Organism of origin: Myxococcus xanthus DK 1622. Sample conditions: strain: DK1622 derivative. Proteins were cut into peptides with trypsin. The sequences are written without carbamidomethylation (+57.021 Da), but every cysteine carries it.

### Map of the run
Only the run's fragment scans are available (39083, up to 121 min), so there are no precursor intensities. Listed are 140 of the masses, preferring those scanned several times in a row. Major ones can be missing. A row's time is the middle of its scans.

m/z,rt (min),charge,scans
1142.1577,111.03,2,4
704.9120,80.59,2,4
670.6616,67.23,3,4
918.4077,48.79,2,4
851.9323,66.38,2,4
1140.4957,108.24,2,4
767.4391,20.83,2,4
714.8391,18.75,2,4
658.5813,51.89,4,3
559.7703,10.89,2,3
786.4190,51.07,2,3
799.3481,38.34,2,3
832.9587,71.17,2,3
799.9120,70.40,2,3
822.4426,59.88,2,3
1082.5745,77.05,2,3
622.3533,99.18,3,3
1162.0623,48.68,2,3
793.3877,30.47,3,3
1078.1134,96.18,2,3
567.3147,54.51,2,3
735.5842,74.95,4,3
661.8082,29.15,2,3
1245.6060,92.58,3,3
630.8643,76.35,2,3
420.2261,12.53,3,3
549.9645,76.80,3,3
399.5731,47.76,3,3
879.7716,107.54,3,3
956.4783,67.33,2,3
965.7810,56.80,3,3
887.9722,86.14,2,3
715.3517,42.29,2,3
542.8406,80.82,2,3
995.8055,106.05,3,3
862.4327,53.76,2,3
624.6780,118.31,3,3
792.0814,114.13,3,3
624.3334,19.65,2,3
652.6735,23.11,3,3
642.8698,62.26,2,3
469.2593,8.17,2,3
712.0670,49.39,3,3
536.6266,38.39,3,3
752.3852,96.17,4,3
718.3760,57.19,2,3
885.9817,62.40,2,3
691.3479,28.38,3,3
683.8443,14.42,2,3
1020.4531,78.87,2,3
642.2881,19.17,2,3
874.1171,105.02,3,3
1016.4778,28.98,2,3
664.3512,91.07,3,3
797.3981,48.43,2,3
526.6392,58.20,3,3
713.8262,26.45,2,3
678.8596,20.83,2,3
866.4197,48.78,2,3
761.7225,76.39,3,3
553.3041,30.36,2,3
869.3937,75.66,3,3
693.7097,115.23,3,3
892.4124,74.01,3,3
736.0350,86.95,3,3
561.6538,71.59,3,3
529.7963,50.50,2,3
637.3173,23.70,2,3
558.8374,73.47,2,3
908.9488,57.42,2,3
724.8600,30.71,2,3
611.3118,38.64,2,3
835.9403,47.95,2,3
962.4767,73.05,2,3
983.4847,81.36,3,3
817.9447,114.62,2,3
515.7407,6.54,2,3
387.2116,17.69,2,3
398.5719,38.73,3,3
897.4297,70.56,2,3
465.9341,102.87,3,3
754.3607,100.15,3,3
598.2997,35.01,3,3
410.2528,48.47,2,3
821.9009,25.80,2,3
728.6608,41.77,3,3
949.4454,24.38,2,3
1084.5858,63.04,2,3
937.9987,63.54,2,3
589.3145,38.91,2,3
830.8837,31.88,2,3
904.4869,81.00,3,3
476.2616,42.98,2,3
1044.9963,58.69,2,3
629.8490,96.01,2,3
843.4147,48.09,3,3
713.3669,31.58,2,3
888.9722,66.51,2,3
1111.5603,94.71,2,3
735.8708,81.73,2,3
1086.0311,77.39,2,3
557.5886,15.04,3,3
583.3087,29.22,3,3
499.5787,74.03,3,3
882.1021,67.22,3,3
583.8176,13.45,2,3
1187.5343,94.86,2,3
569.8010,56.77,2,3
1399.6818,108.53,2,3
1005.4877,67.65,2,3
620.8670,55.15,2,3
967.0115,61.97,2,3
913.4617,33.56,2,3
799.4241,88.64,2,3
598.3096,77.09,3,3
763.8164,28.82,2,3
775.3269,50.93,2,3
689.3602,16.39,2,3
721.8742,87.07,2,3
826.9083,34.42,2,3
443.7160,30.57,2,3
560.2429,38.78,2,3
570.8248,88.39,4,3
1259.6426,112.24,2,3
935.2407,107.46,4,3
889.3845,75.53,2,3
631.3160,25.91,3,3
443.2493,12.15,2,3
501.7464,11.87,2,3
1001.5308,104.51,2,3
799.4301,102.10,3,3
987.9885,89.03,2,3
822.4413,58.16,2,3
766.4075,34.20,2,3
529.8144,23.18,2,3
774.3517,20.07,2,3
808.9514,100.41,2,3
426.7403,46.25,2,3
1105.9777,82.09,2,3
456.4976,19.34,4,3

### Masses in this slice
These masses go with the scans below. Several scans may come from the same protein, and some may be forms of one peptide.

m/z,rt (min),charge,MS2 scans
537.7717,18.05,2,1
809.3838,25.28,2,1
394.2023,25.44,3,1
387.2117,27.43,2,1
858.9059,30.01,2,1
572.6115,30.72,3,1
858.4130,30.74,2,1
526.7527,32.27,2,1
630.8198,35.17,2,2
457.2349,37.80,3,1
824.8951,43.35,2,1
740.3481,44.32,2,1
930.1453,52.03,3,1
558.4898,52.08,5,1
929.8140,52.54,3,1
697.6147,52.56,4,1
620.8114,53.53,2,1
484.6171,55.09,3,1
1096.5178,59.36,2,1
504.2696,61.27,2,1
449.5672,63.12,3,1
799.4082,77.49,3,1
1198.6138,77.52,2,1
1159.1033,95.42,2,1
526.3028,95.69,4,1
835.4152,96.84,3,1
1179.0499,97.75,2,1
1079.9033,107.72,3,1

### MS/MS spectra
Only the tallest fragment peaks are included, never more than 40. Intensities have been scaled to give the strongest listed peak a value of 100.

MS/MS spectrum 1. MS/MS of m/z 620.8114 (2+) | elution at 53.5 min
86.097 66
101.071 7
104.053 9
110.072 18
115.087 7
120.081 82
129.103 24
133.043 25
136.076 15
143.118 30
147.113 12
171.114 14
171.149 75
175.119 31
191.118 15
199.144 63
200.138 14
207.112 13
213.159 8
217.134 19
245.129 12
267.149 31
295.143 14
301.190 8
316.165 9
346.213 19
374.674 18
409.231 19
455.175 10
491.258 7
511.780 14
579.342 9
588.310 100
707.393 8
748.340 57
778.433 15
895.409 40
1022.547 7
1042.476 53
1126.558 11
Annotation:
175.119	y1 +R
491.258	y5
588.310	y6 +P
748.340	y7 +C
374.674	y7++
895.409	y8 +F
1042.476	y9 +F
199.144	b2 +VV
346.213	b3 +F
316.165	y3-NH3
171.149	a2
267.149	internal FF-CO
295.143	internal FF
455.175	internal FFC
120.081	immonium F
133.043	immonium C(cam)
Candidate peptides:
1. VVFFCPASSAR	99%
From: Uncharacterized protein (MXAN_4994, Q1D2H3)

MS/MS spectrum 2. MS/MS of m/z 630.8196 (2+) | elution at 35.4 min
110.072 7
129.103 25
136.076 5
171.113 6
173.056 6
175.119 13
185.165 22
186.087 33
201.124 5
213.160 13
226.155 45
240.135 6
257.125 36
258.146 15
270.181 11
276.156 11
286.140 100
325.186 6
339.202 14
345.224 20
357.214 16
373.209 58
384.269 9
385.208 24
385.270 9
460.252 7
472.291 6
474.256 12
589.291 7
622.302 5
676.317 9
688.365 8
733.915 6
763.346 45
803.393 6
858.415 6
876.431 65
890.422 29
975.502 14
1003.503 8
Annotation:
276.156	y2 +KE
373.209	y3 +P
474.256	y4 +T
676.317	y6 +SD
763.346	y7 +S
876.431	y8 +I
975.502	y9 +V
173.056	b2 +GD
286.140	b3 +L
385.208	b4 +V
858.415	y8-H2O
258.146	a3
357.214	a4
622.302	parent-NH3++
185.165	internal LV-CO
201.124	internal IS
213.160	internal LV
226.155	internal PK
Candidate peptides:
1. GDLVISSDTPKE	99%
From: Serine-threonine protein kinase (MXAN_1088, Q1DDC5)

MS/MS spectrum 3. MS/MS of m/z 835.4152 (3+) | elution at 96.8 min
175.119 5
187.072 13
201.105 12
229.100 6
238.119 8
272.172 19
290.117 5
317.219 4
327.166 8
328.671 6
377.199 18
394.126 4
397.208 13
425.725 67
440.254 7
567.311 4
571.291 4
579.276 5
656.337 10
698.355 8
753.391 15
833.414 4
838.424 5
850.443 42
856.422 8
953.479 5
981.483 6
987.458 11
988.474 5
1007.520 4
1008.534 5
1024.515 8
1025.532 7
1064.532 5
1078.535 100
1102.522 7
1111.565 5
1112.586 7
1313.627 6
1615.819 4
Annotation:
175.119	y1 +R
272.172	y2 +P
656.337	y6
328.671	y6++
753.391	y7 +P
377.199	y7++
850.443	y8 +P
425.725	y8++
981.483	y9 +M
1078.535	y10 +P
290.117	b3 +SAM
571.291	b6 +PAL
856.422	b9 +DLG
987.458	b10 +M
1313.627	b14
833.414	y8-NH3
201.105	internal MP-CO
229.100	internal MP
327.166	internal PSAA
397.208	internal PALD
440.254	internal PSAAI
567.311	internal PALDLG
579.276	internal PPPSAE
Candidate peptides:
1. SAMPALDLGMPSAAIPMPPPSAEPR	99%
From: Serine-threonine protein kinase (MXAN_1088, Q1DDC5)

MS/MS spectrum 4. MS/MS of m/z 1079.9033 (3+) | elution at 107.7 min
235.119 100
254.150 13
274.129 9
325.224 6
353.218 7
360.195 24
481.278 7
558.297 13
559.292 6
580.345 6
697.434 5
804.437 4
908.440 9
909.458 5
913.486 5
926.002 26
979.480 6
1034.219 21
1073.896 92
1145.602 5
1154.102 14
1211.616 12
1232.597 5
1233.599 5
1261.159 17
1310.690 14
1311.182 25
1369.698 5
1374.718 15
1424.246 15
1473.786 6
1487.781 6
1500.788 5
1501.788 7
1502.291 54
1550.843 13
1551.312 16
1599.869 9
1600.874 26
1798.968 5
Annotation:
804.437	y7
926.002	y16++
1154.102	y20++
1211.616	y21++ +D
1261.159	y22++ +V
1310.690	y23++ +V
1374.718	y24++ +Q
1424.246	y25++ +V
1473.786	y26++ +V
1502.291	y27++ +G
1034.219	y28+++ +P
235.119	b2 +HP
1145.602	y20-NH3++
274.129	b3-H2O
913.486	b9-H2O
1369.698	b13-H2O
1073.896	parent-H2O+++
254.150	internal PGV
353.218	internal PGVV
481.278	internal PGVVQ
580.345	internal PGVVQV
1311.182	y23++ iso1
Candidate peptides:
1. HPGVVQVVDQNVDAARPYFVLELMQGSLR	90%
From: Serine-threonine protein kinase (MXAN_1088, Q1DDC5)

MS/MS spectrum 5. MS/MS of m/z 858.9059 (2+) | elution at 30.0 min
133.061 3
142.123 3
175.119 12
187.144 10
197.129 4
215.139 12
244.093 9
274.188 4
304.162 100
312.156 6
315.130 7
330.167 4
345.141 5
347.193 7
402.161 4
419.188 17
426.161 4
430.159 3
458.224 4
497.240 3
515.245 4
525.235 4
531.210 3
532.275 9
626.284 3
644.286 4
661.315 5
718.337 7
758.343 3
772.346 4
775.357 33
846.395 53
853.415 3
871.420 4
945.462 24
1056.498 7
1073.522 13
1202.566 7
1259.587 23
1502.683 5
Annotation:
175.119	y1 +R
304.162	y2 +E
419.188	y3 +N(deam)
532.275	y4 +L
661.315	y5 +E
718.337	y6 +G
775.357	y7 +G
846.395	y8 +A
945.462	y9 +V
1073.522	y10 +Q
1202.566	y11 +E
1259.587	y12 +G
1502.683	y14 +DQ
215.139	b2 +LT
330.167	b3 +D
458.224	b4 +Q
515.245	b5 +G
644.286	b6 +E
772.346	b7 +Q
871.420	b8 +V
1056.498	b11 +AGG
402.161	y3-NH3
197.129	b2-H2O
312.156	b3-H2O
497.240	b5-H2O
626.284	b6-H2O
187.144	a2
244.093	internal DQ
315.130	internal QGE
345.141	internal TDQ
430.159	internal DQGE
Candidate peptides:
1. LTDQGEQVAGGELN(deam)ER	99%
From: Serine-threonine protein kinase (MXAN_1088, Q1DDC5)

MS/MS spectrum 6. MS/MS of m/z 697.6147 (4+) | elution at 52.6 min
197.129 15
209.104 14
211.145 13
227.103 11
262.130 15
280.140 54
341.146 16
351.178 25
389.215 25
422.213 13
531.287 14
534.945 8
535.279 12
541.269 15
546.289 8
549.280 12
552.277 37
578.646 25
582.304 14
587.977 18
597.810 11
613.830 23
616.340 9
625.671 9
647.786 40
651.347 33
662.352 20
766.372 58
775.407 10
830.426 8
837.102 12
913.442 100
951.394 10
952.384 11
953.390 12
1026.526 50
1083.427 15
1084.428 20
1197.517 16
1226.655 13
Annotation:
389.215	y4
552.277	y5 +Y
651.347	y6 +V
766.372	y7 +D
913.442	y8 +F
1026.526	y9 +L
280.140	b3 +AAH
351.178	b4 +A
422.213	b5 +A
830.426	b9
541.269	b11++ +HN
597.810	b12++ +I
587.977	b17+++
625.671	b18+++ +L
262.130	b3-H2O
209.104	internal AH
227.103	internal PE
341.146	internal PEN
Candidate peptides:
1. AAHAAGLTHHNIKPENVLFDVYGNAK	90%
From: Serine-threonine protein kinase (MXAN_1088, Q1DDC5)

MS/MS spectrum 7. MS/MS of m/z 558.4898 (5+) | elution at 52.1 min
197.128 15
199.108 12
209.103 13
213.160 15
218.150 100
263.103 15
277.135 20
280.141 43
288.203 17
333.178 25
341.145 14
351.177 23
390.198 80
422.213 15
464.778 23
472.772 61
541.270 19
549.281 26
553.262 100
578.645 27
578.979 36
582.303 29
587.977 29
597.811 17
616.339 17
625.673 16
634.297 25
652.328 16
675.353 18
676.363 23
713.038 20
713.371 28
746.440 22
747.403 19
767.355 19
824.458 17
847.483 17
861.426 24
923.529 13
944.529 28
Compared with scan 6, the neutral mass is about 0.98 Da heavier. Shared peaks include scan 6's b3, b4, b5, b11++, b12++, b17+++ and b18+++. Moved by the same mass: that scan's y4 to 390.198, y5 to 553.262, y6 to 652.328, y7 to 767.355.
Annotation:
218.150	y2 +AK
333.178	y3 +N(deam)
390.198	y4 +G
553.262	y5 +Y
277.135	y5++
652.328	y6 +V
767.355	y7 +D
280.141	b3 +AAH
351.177	b4 +A
422.213	b5 +A
541.270	b11++
597.811	b12++ +I
587.977	b17+++
625.673	b18+++ +L
713.038	b20+++ +FD
675.353	b8-H2O
209.103	internal AH
213.160	internal VL
263.103	internal FD
341.145	internal PEN
713.371	b20+++ iso1
Candidate peptides:
1. AAHAAGLTHHNIKPENVLFDVYGN(deam)AK	98%
From: Serine-threonine protein kinase (MXAN_1088, Q1DDC5)

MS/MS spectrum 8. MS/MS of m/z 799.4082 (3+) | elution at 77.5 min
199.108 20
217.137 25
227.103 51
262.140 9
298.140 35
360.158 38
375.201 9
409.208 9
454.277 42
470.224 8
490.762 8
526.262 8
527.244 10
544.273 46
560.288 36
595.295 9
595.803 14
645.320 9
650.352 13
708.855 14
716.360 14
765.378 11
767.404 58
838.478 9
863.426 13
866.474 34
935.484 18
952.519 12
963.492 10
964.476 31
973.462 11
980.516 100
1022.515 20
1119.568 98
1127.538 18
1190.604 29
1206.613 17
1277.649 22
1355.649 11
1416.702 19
Annotation:
262.140	y2 +DK
409.208	y3 +F
650.352	y5 +QL
765.378	y6 +D
935.484	y8 +GL
1022.515	y9 +S
1119.568	y10 +P
560.288	y10++
1190.604	y11 +A
595.803	y11++
1416.702	y13 +PE
708.855	y13++
454.277	b4
767.404	b7 +PSE
866.474	b8 +V
980.516	b9 +N
490.762	b9++
1206.613	b11 +PE
1277.649	b12 +A
375.201	b7-H2O++
963.492	b9-NH3
595.295	b11-NH3++
838.478	a8
952.519	a9
199.108	internal PE-CO
227.103	internal PE
298.140	internal PEA
470.224	internal PSGLD
527.244	internal PSEVN
Candidate peptides:
1. RSPLPSEVNPEAPSGLDQLFDK	99%
From: Serine-threonine protein kinase (MXAN_1088, Q1DDC5)

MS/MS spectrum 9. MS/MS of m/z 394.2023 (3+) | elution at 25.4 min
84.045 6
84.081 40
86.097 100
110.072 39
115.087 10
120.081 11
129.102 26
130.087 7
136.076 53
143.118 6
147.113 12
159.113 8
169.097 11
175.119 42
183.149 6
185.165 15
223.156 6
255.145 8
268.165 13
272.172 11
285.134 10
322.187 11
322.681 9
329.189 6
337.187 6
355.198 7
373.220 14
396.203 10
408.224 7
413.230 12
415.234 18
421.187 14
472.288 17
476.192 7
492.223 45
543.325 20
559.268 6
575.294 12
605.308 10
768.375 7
Annotation:
175.119	y1 +R
421.187	y3 +MD
492.223	y4 +A
605.308	y5 +I
768.375	y6 +Y
413.230	b3 +KFH
396.203	b3-NH3
559.268	b4-NH3
285.134	internal FH
84.081	immonium K-NH3
86.097	immonium L/I
110.072	immonium H
120.081	immonium F
136.076	immonium Y
Candidate peptides:
1. KFHYIAMDR	99%
From: Serine-threonine protein kinase (MXAN_1088, Q1DDC5)
Probably co-isolated: EKPAPLAVTPR (3+, m/z 393.57): y2 272.172, b3 355.198, y3 373.220, y4 472.288, y5 543.325

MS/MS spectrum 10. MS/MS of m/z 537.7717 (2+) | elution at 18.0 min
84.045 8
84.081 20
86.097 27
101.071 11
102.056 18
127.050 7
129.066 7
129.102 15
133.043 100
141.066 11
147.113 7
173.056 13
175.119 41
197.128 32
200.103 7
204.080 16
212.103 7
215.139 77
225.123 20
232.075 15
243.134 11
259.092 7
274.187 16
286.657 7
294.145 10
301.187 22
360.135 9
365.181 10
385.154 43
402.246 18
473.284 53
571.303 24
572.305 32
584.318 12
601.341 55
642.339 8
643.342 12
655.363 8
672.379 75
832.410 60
Annotation:
175.119	y1 +R
274.187	y2 +V
402.246	y3 +Q
473.284	y4 +A
601.341	y5 +Q
672.379	y6 +A
832.410	y7 +C
243.134	b2 +EL
584.318	y5-NH3
225.123	b2-H2O
385.154	b3-H2O
102.056	a1
215.139	a2
200.103	internal AQ
204.080	internal CA-CO
232.075	internal CA
360.135	internal CAQ
84.045	immonium E-H2O
86.097	immonium L/I
101.071	immonium Q
133.043	immonium C(cam)
Candidate peptides:
1. ELCAQAQVR	99%
From: Serine-threonine protein kinase (MXAN_1088, Q1DDC5)

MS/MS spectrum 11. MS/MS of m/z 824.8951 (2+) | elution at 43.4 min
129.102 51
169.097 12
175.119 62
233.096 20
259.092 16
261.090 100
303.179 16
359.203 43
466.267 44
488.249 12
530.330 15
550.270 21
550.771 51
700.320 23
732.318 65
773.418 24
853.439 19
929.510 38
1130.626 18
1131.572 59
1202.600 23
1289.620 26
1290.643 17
Annotation:
175.119	y1 +R
359.203	y3 +PS
488.249	y4 +E
773.418	y7 +SVV
929.510	y9 +GV
1131.572	y11 +N(deam)S
1202.600	y12 +A
1289.620	y13 +S
261.090	b2 +ME
233.096	a2
Candidate peptides:
1. MEVSAN(deam)SGVSVVEPSR	95%
From: Cytochrome c domain-containing protein (MXAN_1332, Q1DCN4)

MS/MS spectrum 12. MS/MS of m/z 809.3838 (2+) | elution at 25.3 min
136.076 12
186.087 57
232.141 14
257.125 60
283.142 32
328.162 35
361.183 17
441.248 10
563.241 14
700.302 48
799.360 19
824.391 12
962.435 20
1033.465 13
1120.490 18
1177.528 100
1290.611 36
Annotation:
232.141	y2 +GR
361.183	y3 +E
563.241	y5 +SD
700.302	y6 +H
799.360	y7 +V
962.435	y8 +Y
1033.465	y9 +A
1120.490	y10 +S
1177.528	y11 +G
1290.611	y12 +L
186.087	b2 +GQ
257.125	b3 +A
328.162	b4 +A
441.248	b5 +L
136.076	immonium Y
Candidate peptides:
1. GQAALGSAYVHSDEGR	99%
From: histidine kinase (MXAN_4444, Q1D408)

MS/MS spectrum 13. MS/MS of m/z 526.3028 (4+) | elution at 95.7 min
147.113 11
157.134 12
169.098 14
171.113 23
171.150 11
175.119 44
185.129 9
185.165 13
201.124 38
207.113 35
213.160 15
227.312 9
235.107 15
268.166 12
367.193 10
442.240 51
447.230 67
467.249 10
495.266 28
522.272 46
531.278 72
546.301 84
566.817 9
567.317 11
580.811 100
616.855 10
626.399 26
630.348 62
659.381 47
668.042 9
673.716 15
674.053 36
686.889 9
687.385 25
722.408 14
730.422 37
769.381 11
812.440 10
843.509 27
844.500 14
Annotation:
175.119	y1 +R
447.230	y4 +SNA
546.301	y5 +V
659.381	y6 +L
730.422	y7 +A
843.509	y8 +L
442.240	b4
367.193	b7++ +PGH
467.249	b9++ +LS
531.278	b10++ +Q
580.811	b11++ +V
630.348	b12++ +V
686.889	b13++ +L
722.408	b14++ +A
522.272	b5-NH3
157.134	internal LA-CO
185.129	internal LA
185.165	internal VL-CO
201.124	internal LS
213.160	internal VL
Candidate peptides:
1. VRADPGHLSQVVLALVSNAR	99%
From: histidine kinase (MXAN_4444, Q1D408)

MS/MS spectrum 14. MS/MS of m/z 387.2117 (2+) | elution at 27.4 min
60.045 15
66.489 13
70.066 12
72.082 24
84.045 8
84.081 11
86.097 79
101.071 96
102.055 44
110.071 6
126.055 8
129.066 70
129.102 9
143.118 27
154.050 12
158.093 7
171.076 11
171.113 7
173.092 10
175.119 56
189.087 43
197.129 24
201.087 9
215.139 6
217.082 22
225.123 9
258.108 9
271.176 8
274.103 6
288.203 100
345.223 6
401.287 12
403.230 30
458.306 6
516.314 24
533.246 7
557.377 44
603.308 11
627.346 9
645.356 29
Annotation:
175.119	y1 +R
288.203	y2 +L
403.230	y3 +D
516.314	y4 +L
645.356	y5 +E
129.066	b2 +GA
258.108	b3 +E
158.093	y1-NH3
271.176	y2-NH3
627.346	y5-H2O
101.071	a2
173.092	internal AE-CO
201.087	internal AE
84.045	immonium E-H2O
86.097	immonium L/I
102.055	immonium E
Candidate peptides:
1. GAELDLR	99%
From: Serine-threonine protein kinase (MXAN_1088, Q1DDC5)

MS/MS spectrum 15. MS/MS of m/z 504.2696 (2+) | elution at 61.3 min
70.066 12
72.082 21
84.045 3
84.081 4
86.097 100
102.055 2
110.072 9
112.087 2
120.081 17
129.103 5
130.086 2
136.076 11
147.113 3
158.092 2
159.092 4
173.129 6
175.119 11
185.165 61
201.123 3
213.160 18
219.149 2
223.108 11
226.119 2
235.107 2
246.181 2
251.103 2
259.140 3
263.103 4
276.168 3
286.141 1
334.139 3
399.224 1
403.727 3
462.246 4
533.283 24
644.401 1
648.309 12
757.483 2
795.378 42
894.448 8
Annotation:
175.119	y1 +R
276.168	y2 +T
462.246	y3 +W
533.283	y4 +A
648.309	y5 +D
795.378	y6 +F
894.448	y7 +V
213.160	b2 +IV
158.092	y1-NH3
259.140	y2-NH3
185.165	a2
235.107	internal FD-CO
263.103	internal FD
334.139	internal FDA
72.082	immonium V
86.097	immonium L/I
112.087	immonium R-NH3
120.081	immonium F
159.092	immonium W
Candidate peptides:
1. IVFDAWTR	99%
From: Activator of Hsp90 ATPase homologue 1/2-like C-terminal domain-containing protein (MXAN_6276, Q1CYX0)

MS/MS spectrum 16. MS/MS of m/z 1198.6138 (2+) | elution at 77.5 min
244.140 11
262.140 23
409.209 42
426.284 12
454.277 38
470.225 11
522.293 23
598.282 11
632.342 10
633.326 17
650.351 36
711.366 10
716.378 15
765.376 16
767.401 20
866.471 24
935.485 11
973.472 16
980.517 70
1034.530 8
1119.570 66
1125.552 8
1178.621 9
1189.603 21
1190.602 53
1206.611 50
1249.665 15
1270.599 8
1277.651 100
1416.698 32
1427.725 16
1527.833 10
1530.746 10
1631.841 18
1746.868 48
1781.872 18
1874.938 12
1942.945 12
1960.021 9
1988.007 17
The same neutral mass as scan 8, at another charge and at about the same time. The peaks in common include that scan's y2, y3, y5, y6, y8, y10, y11 and y13.
Annotation:
262.140	y2 +DK
409.209	y3 +F
522.293	y4 +L
650.351	y5 +Q
765.376	y6 +D
935.485	y8 +GL
1119.570	y10 +PS
1190.602	y11 +A
1416.698	y13 +PE
1530.746	y14 +N
1942.945	y18
244.140	b2 +RS
454.277	b4 +PL
767.401	b7 +PSE
866.471	b8 +V
980.517	b9 +N
1206.611	b11 +PE
1277.651	b12 +A
1631.841	b16
1746.868	b17 +D
1874.938	b18 +Q
1988.007	b19 +L
1125.552	b21++ +FD
632.342	y5-H2O
633.326	y5-NH3
426.284	a4
1178.621	a11
1960.021	a19
1189.603	parent-H2O++
470.225	internal PSGLD
598.282	internal PSGLDQ
Candidate peptides:
1. RSPLPSEVNPEAPSGLDQLFDK	99%
From: Serine-threonine protein kinase (MXAN_1088, Q1DDC5)

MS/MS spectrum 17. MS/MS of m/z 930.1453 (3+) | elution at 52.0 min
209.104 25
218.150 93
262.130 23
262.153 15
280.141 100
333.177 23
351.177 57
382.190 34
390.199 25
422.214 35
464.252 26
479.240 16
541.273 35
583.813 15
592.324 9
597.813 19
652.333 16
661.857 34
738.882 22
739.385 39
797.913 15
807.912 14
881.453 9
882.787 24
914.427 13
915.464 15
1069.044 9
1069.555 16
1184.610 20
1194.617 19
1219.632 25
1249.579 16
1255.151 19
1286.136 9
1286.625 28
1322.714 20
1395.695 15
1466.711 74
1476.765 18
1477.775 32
The same neutral mass as scan 7, in a different charge state and at about the same time. Shared peaks include that scan's b4, b5, b11++, b12++, y2, y3, y4 and y6.
Annotation:
218.150	y2 +AK
333.177	y3 +N(deam)
390.199	y4 +G
652.333	y6 +VY
914.427	y8 +FD
1466.711	y13
797.913	y14++ +K
1219.632	y22++
1255.151	y23++ +A
882.787	y24+++ +H
280.141	b3 +AAH
351.177	b4 +A
422.214	b5 +A
479.240	b6 +G
592.324	b7 +L
541.273	b11++
1194.617	b12 +I
597.813	b12++
1322.714	b13 +K
661.857	b13++
881.453	b17++
1069.044	b20++ +LFD
1286.136	b24++
262.130	b3-H2O
209.104	internal AH
Candidate peptides:
1. AAHAAGLTHHNIKPENVLFDVYGN(deam)AK	99%
From: Serine-threonine protein kinase (MXAN_1088, Q1DDC5)

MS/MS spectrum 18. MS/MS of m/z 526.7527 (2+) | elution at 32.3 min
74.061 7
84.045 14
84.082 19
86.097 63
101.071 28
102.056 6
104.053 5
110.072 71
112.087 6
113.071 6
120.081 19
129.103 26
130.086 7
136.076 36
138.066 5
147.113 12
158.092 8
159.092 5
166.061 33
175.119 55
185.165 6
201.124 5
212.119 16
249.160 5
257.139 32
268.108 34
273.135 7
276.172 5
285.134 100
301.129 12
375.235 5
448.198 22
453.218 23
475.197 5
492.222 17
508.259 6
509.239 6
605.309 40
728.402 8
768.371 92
Relative to scan 9, this peptide measures about 128.09 Da lighter. Shared peaks include that scan's y1, y4, y5 and y6. Shifted by that mass: that scan's b3 to 285.134 (b2 here).
Annotation:
175.119	y1 +R
492.222	y4 +AMD
605.309	y5 +I
768.371	y6 +Y
453.218	y7++ +H
285.134	b2 +FH
448.198	b3 +Y
158.092	y1-NH3
475.197	y4-NH3
257.139	a2
273.135	internal HY-CO
301.129	internal HY
86.097	immonium L/I
104.053	immonium M
110.072	immonium H
112.087	immonium R-NH3
120.081	immonium F
136.076	immonium Y
Candidate peptides:
1. FHYIAMDR	99%
From: Serine-threonine protein kinase (MXAN_1088, Q1DDC5)

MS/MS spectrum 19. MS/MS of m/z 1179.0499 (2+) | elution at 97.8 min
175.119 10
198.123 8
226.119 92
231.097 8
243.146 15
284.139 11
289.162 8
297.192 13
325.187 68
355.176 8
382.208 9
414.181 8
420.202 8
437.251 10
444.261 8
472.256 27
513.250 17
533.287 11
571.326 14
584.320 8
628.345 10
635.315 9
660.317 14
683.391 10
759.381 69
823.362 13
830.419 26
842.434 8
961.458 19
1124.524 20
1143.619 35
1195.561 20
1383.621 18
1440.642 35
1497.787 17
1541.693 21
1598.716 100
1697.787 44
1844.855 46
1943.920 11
Annotation:
175.119	y1 +R
289.162	y2 +N
420.202	y3 +M
533.287	y4 +L
830.419	y7 +APE
961.458	y8 +M
1124.524	y9 +Y
1195.561	y10 +A
1383.621	y12 +GM
1440.642	y13 +G
1541.693	y14 +T
1697.787	y16 +VG
1844.855	y17 +F
1943.920	y18 +V
414.181	b4
513.250	b5 +V
660.317	b6 +F
759.381	b7 +V
1598.716	b16
198.123	internal PQ-CO
226.119	internal PQ
325.187	internal PQV
472.256	internal PQVF
571.326	internal PQVFV
628.345	internal PQVFVG
Candidate peptides:
1. GMPQVFVGTGGMAYMAPELMNR	99%
From: Serine-threonine protein kinase (MXAN_1088, Q1DDC5)

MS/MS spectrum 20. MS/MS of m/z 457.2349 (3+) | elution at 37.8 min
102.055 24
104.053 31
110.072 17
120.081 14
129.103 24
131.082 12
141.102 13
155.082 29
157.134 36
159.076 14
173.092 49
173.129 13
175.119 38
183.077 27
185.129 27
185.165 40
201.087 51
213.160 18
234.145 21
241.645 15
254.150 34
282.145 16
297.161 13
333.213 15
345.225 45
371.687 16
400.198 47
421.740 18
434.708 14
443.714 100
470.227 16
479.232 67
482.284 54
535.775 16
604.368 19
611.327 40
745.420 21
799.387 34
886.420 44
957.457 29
Annotation:
175.119	y1 +R
345.225	y3 +GL
482.284	y4 +H
241.645	y4++
611.327	y5 +E
371.687	y6++ +M
799.387	y7 +G
400.198	y7++
886.420	y8 +S
443.714	y8++
957.457	y9 +A
479.232	y9++
535.775	y10++ +L
201.087	b2 +EA
297.161	y5-H2O++
434.708	y8-H2O++
470.227	y9-H2O++
183.077	b2-H2O
282.145	b3-H2O
102.055	a1
173.092	a2
131.082	internal AS-CO
157.134	internal LA-CO
159.076	internal AS
185.129	internal LA
185.165	internal VL-CO
213.160	internal VL
104.053	immonium M
110.072	immonium H
Candidate peptides:
1. EAVLASGMEHGLR	99%
From: Activator of Hsp90 ATPase homologue 1/2-like C-terminal domain-containing protein (MXAN_6276, Q1CYX0)

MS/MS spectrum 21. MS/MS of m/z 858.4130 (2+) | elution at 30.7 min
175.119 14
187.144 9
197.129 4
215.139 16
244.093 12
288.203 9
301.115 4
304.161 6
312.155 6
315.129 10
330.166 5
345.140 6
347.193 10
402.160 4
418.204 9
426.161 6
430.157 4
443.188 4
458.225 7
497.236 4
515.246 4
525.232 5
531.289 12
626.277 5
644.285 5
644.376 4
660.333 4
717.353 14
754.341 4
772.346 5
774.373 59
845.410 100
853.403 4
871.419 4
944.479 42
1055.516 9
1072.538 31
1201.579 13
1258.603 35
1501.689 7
Compared with scan 5, this peptide measures about 0.99 Da lighter. Shared peaks include that scan's b3, b4, b5, b6, b7, b8, y1 and y2. Moved by the same mass: that scan's y3 to 418.204, y4 to 531.289, y5 to 660.333, y6 to 717.353, y7 to 774.373.
Annotation:
175.119	y1 +R
304.161	y2 +E
418.204	y3 +N
531.289	y4 +L
660.333	y5 +E
717.353	y6 +G
774.373	y7 +G
845.410	y8 +A
944.479	y9 +V
1072.538	y10 +Q
1201.579	y11 +E
1258.603	y12 +G
1501.689	y14 +DQ
215.139	b2 +LT
330.166	b3 +D
458.225	b4 +Q
515.246	b5 +G
644.285	b6 +E
772.346	b7 +Q
871.419	b8 +V
1055.516	y10-NH3
197.129	b2-H2O
312.155	b3-H2O
497.236	b5-H2O
626.277	b6-H2O
754.341	b7-H2O
853.403	b8-H2O
187.144	a2
244.093	internal DQ
301.115	internal DQG
315.129	internal QGE
345.140	internal TDQ
402.160	internal TDQG
430.157	internal DQGE
443.188	internal QGEQ
Candidate peptides:
1. LTDQGEQVAGGELNER	99%
From: Serine-threonine protein kinase (MXAN_1088, Q1DDC5)

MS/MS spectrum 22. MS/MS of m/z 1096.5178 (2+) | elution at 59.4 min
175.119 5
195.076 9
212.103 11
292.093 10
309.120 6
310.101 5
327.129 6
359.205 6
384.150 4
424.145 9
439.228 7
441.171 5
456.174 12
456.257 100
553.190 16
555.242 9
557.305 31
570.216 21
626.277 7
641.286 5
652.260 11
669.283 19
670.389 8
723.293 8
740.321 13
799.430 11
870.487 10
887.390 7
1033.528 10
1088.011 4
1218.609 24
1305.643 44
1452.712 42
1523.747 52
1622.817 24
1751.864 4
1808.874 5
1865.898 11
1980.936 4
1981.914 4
Annotation:
175.119	y1 +R
359.205	y3 +PS
456.257	y4 +P
557.305	y5 +T
670.389	y6 +I
799.430	y7 +E
1033.528	y9 +YA
1218.609	y11 +GQ
1305.643	y12 +S
1452.712	y13 +F
1523.747	y14 +A
1622.817	y15 +V
1751.864	y16 +E
1808.874	y17 +G
1865.898	y18 +G
1980.936	y19 +D
212.103	b2 +NP
327.129	b3 +D
384.150	b4 +G
441.171	b5 +G
570.216	b6 +E
669.283	b7 +V
740.321	b8 +A
887.390	b9 +F
439.228	y4-NH3
195.076	b2-NH3
309.120	b3-H2O
310.101	b3-NH3
424.145	b5-NH3
553.190	b6-NH3
652.260	b7-NH3
723.293	b8-NH3
641.286	a7
1088.011	parent-NH3++
456.174	internal PDGGE
555.242	internal PDGGEV
Candidate peptides:
1. NPDGGEVAFSGQYAEITPPSR	99%
From: Activator of Hsp90 ATPase homologue 1/2-like C-terminal domain-containing protein (MXAN_6276, Q1CYX0)

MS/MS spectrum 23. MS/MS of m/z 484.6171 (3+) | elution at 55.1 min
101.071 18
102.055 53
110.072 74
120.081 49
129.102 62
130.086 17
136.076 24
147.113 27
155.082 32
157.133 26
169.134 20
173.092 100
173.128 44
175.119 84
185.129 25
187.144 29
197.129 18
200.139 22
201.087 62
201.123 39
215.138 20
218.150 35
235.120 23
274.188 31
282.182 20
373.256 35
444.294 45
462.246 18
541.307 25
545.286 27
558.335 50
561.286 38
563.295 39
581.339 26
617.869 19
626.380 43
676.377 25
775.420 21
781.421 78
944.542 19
Annotation:
175.119	y1 +R
274.188	y2 +V
373.256	y3 +V
444.294	y4 +A
558.335	y5 +N
626.380	y11++
201.087	b2 +AE
781.421	b7
541.307	y5-NH3
617.869	y11-NH3++
173.092	a2
102.055	immonium E
Candidate peptides:
1. AELRPVDLNAVVR	99%
From: histidine kinase (MXAN_4444, Q1D408)

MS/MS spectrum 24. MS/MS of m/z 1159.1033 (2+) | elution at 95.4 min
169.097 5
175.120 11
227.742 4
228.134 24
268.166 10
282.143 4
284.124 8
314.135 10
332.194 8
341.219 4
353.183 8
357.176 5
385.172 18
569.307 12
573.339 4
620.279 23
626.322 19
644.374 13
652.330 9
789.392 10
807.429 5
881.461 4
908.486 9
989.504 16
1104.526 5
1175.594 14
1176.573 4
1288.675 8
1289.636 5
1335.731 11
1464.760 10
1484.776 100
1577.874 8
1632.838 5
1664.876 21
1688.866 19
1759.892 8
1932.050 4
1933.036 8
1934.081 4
Annotation: nothing assigned
Candidate peptides: unidentified

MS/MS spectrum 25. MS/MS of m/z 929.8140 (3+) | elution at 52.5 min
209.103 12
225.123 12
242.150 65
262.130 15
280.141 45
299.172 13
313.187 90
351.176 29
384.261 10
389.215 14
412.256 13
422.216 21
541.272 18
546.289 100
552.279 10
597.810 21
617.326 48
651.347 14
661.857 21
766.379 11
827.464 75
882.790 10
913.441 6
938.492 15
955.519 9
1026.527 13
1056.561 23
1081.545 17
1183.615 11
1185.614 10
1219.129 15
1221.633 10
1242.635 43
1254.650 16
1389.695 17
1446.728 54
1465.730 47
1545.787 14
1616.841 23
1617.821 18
The same neutral mass as scan 6, at another charge and at about the same time. The peaks in common include that scan's b11++, b12++, y4, y5, y6, y7, y8 and y9.
Annotation:
389.215	y4
552.279	y5 +Y
651.347	y6 +V
766.379	y7 +D
913.441	y8 +F
1026.527	y9 +L
1465.730	y13
1183.615	y21++
1219.129	y22++ +A
1254.650	y23++ +A
280.141	b3 +AAH
351.176	b4 +A
422.216	b5 +A
541.272	b11++
597.810	b12++ +I
661.857	b13++ +K
1221.633	y11-H2O
262.130	b3-H2O
242.150	internal AGL
313.187	internal AAGL
Candidate peptides:
1. AAHAAGLTHHNIKPENVLFDVYGNAK	90%
From: Serine-threonine protein kinase (MXAN_1088, Q1DDC5)

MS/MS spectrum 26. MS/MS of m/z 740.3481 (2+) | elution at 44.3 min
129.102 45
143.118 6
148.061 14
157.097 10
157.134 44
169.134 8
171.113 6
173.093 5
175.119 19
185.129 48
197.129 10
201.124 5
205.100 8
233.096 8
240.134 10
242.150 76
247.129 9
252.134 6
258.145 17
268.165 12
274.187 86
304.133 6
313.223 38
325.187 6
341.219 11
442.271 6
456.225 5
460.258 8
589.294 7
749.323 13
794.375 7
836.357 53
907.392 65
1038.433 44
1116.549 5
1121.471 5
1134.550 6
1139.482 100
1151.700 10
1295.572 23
Annotation:
175.119	y1 +R
274.187	y2 +V
589.294	y5 +EAD
749.323	y6 +C
836.357	y7 +S
907.392	y8 +A
1038.433	y9 +M
1139.482	y10 +T
1295.572	y12 +GV
185.129	b2 +AL
242.150	b3 +G
341.219	b4 +V
442.271	b5 +T
1121.471	y10-H2O
157.134	a2
313.223	a4
129.102	internal GV-CO
143.118	internal LG-CO
157.097	internal GV
171.113	internal LG
201.124	internal VT
205.100	internal TM-CO
233.096	internal TM
240.134	internal GVT-H2O
258.145	internal GVT
304.133	internal TMA
Candidate peptides:
1. ALGVTMASCEADVR	99%
From: Activator of Hsp90 ATPase homologue 1/2-like C-terminal domain-containing protein (MXAN_6276, Q1CYX0)

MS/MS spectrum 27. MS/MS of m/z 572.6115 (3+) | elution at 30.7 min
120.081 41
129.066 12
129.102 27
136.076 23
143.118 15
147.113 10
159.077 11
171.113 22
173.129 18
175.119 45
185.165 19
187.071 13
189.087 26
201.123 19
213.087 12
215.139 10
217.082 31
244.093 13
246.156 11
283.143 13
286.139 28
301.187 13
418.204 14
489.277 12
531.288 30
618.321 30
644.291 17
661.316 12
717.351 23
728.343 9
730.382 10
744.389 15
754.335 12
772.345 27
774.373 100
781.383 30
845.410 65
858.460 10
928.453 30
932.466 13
Same neutral mass as scan 21, at another charge and at about the same time. The peaks in common include scan 21's b6, b7, y1, y3, y4, y6, y7 and y8.
Annotation:
175.119	y1 +R
418.204	y3 +NE
531.288	y4 +L
717.351	y6 +GE
774.373	y7 +G
845.410	y8 +A
215.139	b2 +LT
644.291	b6
772.345	b7 +Q
754.335	b7-H2O
244.093	internal GGE
Candidate peptides:
1. LTDQGEQVAGGELNER	99%
From: Serine-threonine protein kinase (MXAN_1088, Q1DDC5)

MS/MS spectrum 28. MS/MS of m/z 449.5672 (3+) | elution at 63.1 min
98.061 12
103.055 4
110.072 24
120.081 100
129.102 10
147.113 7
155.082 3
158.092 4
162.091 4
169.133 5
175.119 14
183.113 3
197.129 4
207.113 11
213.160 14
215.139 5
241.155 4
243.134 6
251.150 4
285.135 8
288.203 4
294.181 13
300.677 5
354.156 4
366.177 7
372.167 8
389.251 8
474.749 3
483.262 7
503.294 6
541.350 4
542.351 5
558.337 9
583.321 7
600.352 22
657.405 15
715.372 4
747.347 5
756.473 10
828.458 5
Annotation:
175.119	y1 +R
288.203	y2 +I
389.251	y3 +T
503.294	y4 +N
600.352	y5 +P
300.677	y5++
715.372	y6 +D
828.458	y7 +L
483.262	y8++ +H
747.347	b6
158.092	y1-NH3
583.321	y5-NH3
474.749	y8-NH3++
207.113	a2
197.129	internal TI-H2O
215.139	internal TI
251.150	internal HL
285.135	internal FH
354.156	internal SFH-H2O
366.177	internal HLD
372.167	internal SFH
110.072	immonium H
120.081	immonium F
Candidate peptides:
1. FSFHLDPNTIR	99%
From: Binding protein (MXAN_2146, Q1DAF4)

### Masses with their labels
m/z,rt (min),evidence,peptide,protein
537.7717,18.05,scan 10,ELCAQAQVR,Serine-threonine protein kinase (Q1DDC5)
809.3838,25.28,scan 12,GQAALGSAYVHSDEGR,histidine kinase (Q1D408)
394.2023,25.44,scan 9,KFHYIAMDR,Serine-threonine protein kinase (Q1DDC5)
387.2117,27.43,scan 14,GAELDLR,Serine-threonine protein kinase (Q1DDC5)
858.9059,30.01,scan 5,LTDQGEQVAGGELN(deam)ER,Serine-threonine protein kinase (Q1DDC5)
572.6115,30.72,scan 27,LTDQGEQVAGGELNER,Serine-threonine protein kinase (Q1DDC5)
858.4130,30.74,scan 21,LTDQGEQVAGGELNER,Serine-threonine protein kinase (Q1DDC5)
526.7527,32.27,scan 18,FHYIAMDR,Serine-threonine protein kinase (Q1DDC5)
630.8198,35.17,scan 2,GDLVISSDTPKE,Serine-threonine protein kinase (Q1DDC5)
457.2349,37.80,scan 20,EAVLASGMEHGLR,Activator of Hsp90 ATPase homologue 1/2-like C-terminal domain-containing protein (Q1CYX0)
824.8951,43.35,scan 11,MEVSAN(deam)SGVSVVEPSR,Cytochrome c domain-containing protein (Q1DCN4)
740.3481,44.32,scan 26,ALGVTMASCEADVR,Activator of Hsp90 ATPase homologue 1/2-like C-terminal domain-containing protein (Q1CYX0)
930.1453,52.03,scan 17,AAHAAGLTHHNIKPENVLFDVYGN(deam)AK,Serine-threonine protein kinase (Q1DDC5)
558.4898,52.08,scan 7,AAHAAGLTHHNIKPENVLFDVYGN(deam)AK,Serine-threonine protein kinase (Q1DDC5)
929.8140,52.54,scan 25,AAHAAGLTHHNIKPENVLFDVYGNAK,Serine-threonine protein kinase (Q1DDC5)
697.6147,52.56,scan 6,AAHAAGLTHHNIKPENVLFDVYGNAK,Serine-threonine protein kinase (Q1DDC5)
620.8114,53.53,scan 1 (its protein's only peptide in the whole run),VVFFCPASSAR,Uncharacterized protein (Q1D2H3) (rests on one peptide)
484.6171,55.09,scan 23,AELRPVDLNAVVR,histidine kinase (Q1D408)
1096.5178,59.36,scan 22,NPDGGEVAFSGQYAEITPPSR,Activator of Hsp90 ATPase homologue 1/2-like C-terminal domain-containing protein (Q1CYX0)
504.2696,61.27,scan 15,IVFDAWTR,Activator of Hsp90 ATPase homologue 1/2-like C-terminal domain-containing protein (Q1CYX0)
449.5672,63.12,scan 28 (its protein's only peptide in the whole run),FSFHLDPNTIR,Binding protein (Q1DAF4) (rests on one peptide)
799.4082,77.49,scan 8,RSPLPSEVNPEAPSGLDQLFDK,Serine-threonine protein kinase (Q1DDC5)
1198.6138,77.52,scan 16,RSPLPSEVNPEAPSGLDQLFDK,Serine-threonine protein kinase (Q1DDC5)
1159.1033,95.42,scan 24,no label,-
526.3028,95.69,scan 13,VRADPGHLSQVVLALVSNAR,histidine kinase (Q1D408)
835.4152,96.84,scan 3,SAMPALDLGMPSAAIPMPPPSAEPR,Serine-threonine protein kinase (Q1DDC5)
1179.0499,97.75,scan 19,GMPQVFVGTGGMAYMAPELMNR,Serine-threonine protein kinase (Q1DDC5)
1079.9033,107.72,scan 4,HPGVVQVVDQNVDAARPYFVLELMQGSLR,Serine-threonine protein kinase (Q1DDC5)

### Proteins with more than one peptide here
- Scans 2, 3, 4, 5, 6, 7, 8, 9, 10, 14, 16, 17, 18, 19, 21, 25 and 27: 11 peptides of Serine-threonine protein kinase (MXAN_1088, Q1DDC5). These scans cover residues 58-66, 72-87, 157-181, 232-238, 292-329, 358-383, 400-421, 451-472 and 505-516 of its 516 residues.
- Scans 12, 13 and 23: 3 peptides of histidine kinase (MXAN_4444, Q1D408). These scans cover residues 147-162, 464-476 and 504-523 of its 615 residues.
- Scans 15, 20, 22 and 26: 4 peptides of Activator of Hsp90 ATPase homologue 1/2-like C-terminal domain-containing protein (MXAN_6276, Q1CYX0). These scans cover residues 35-42, 54-67, 78-98 and 142-154 of its 170 residues.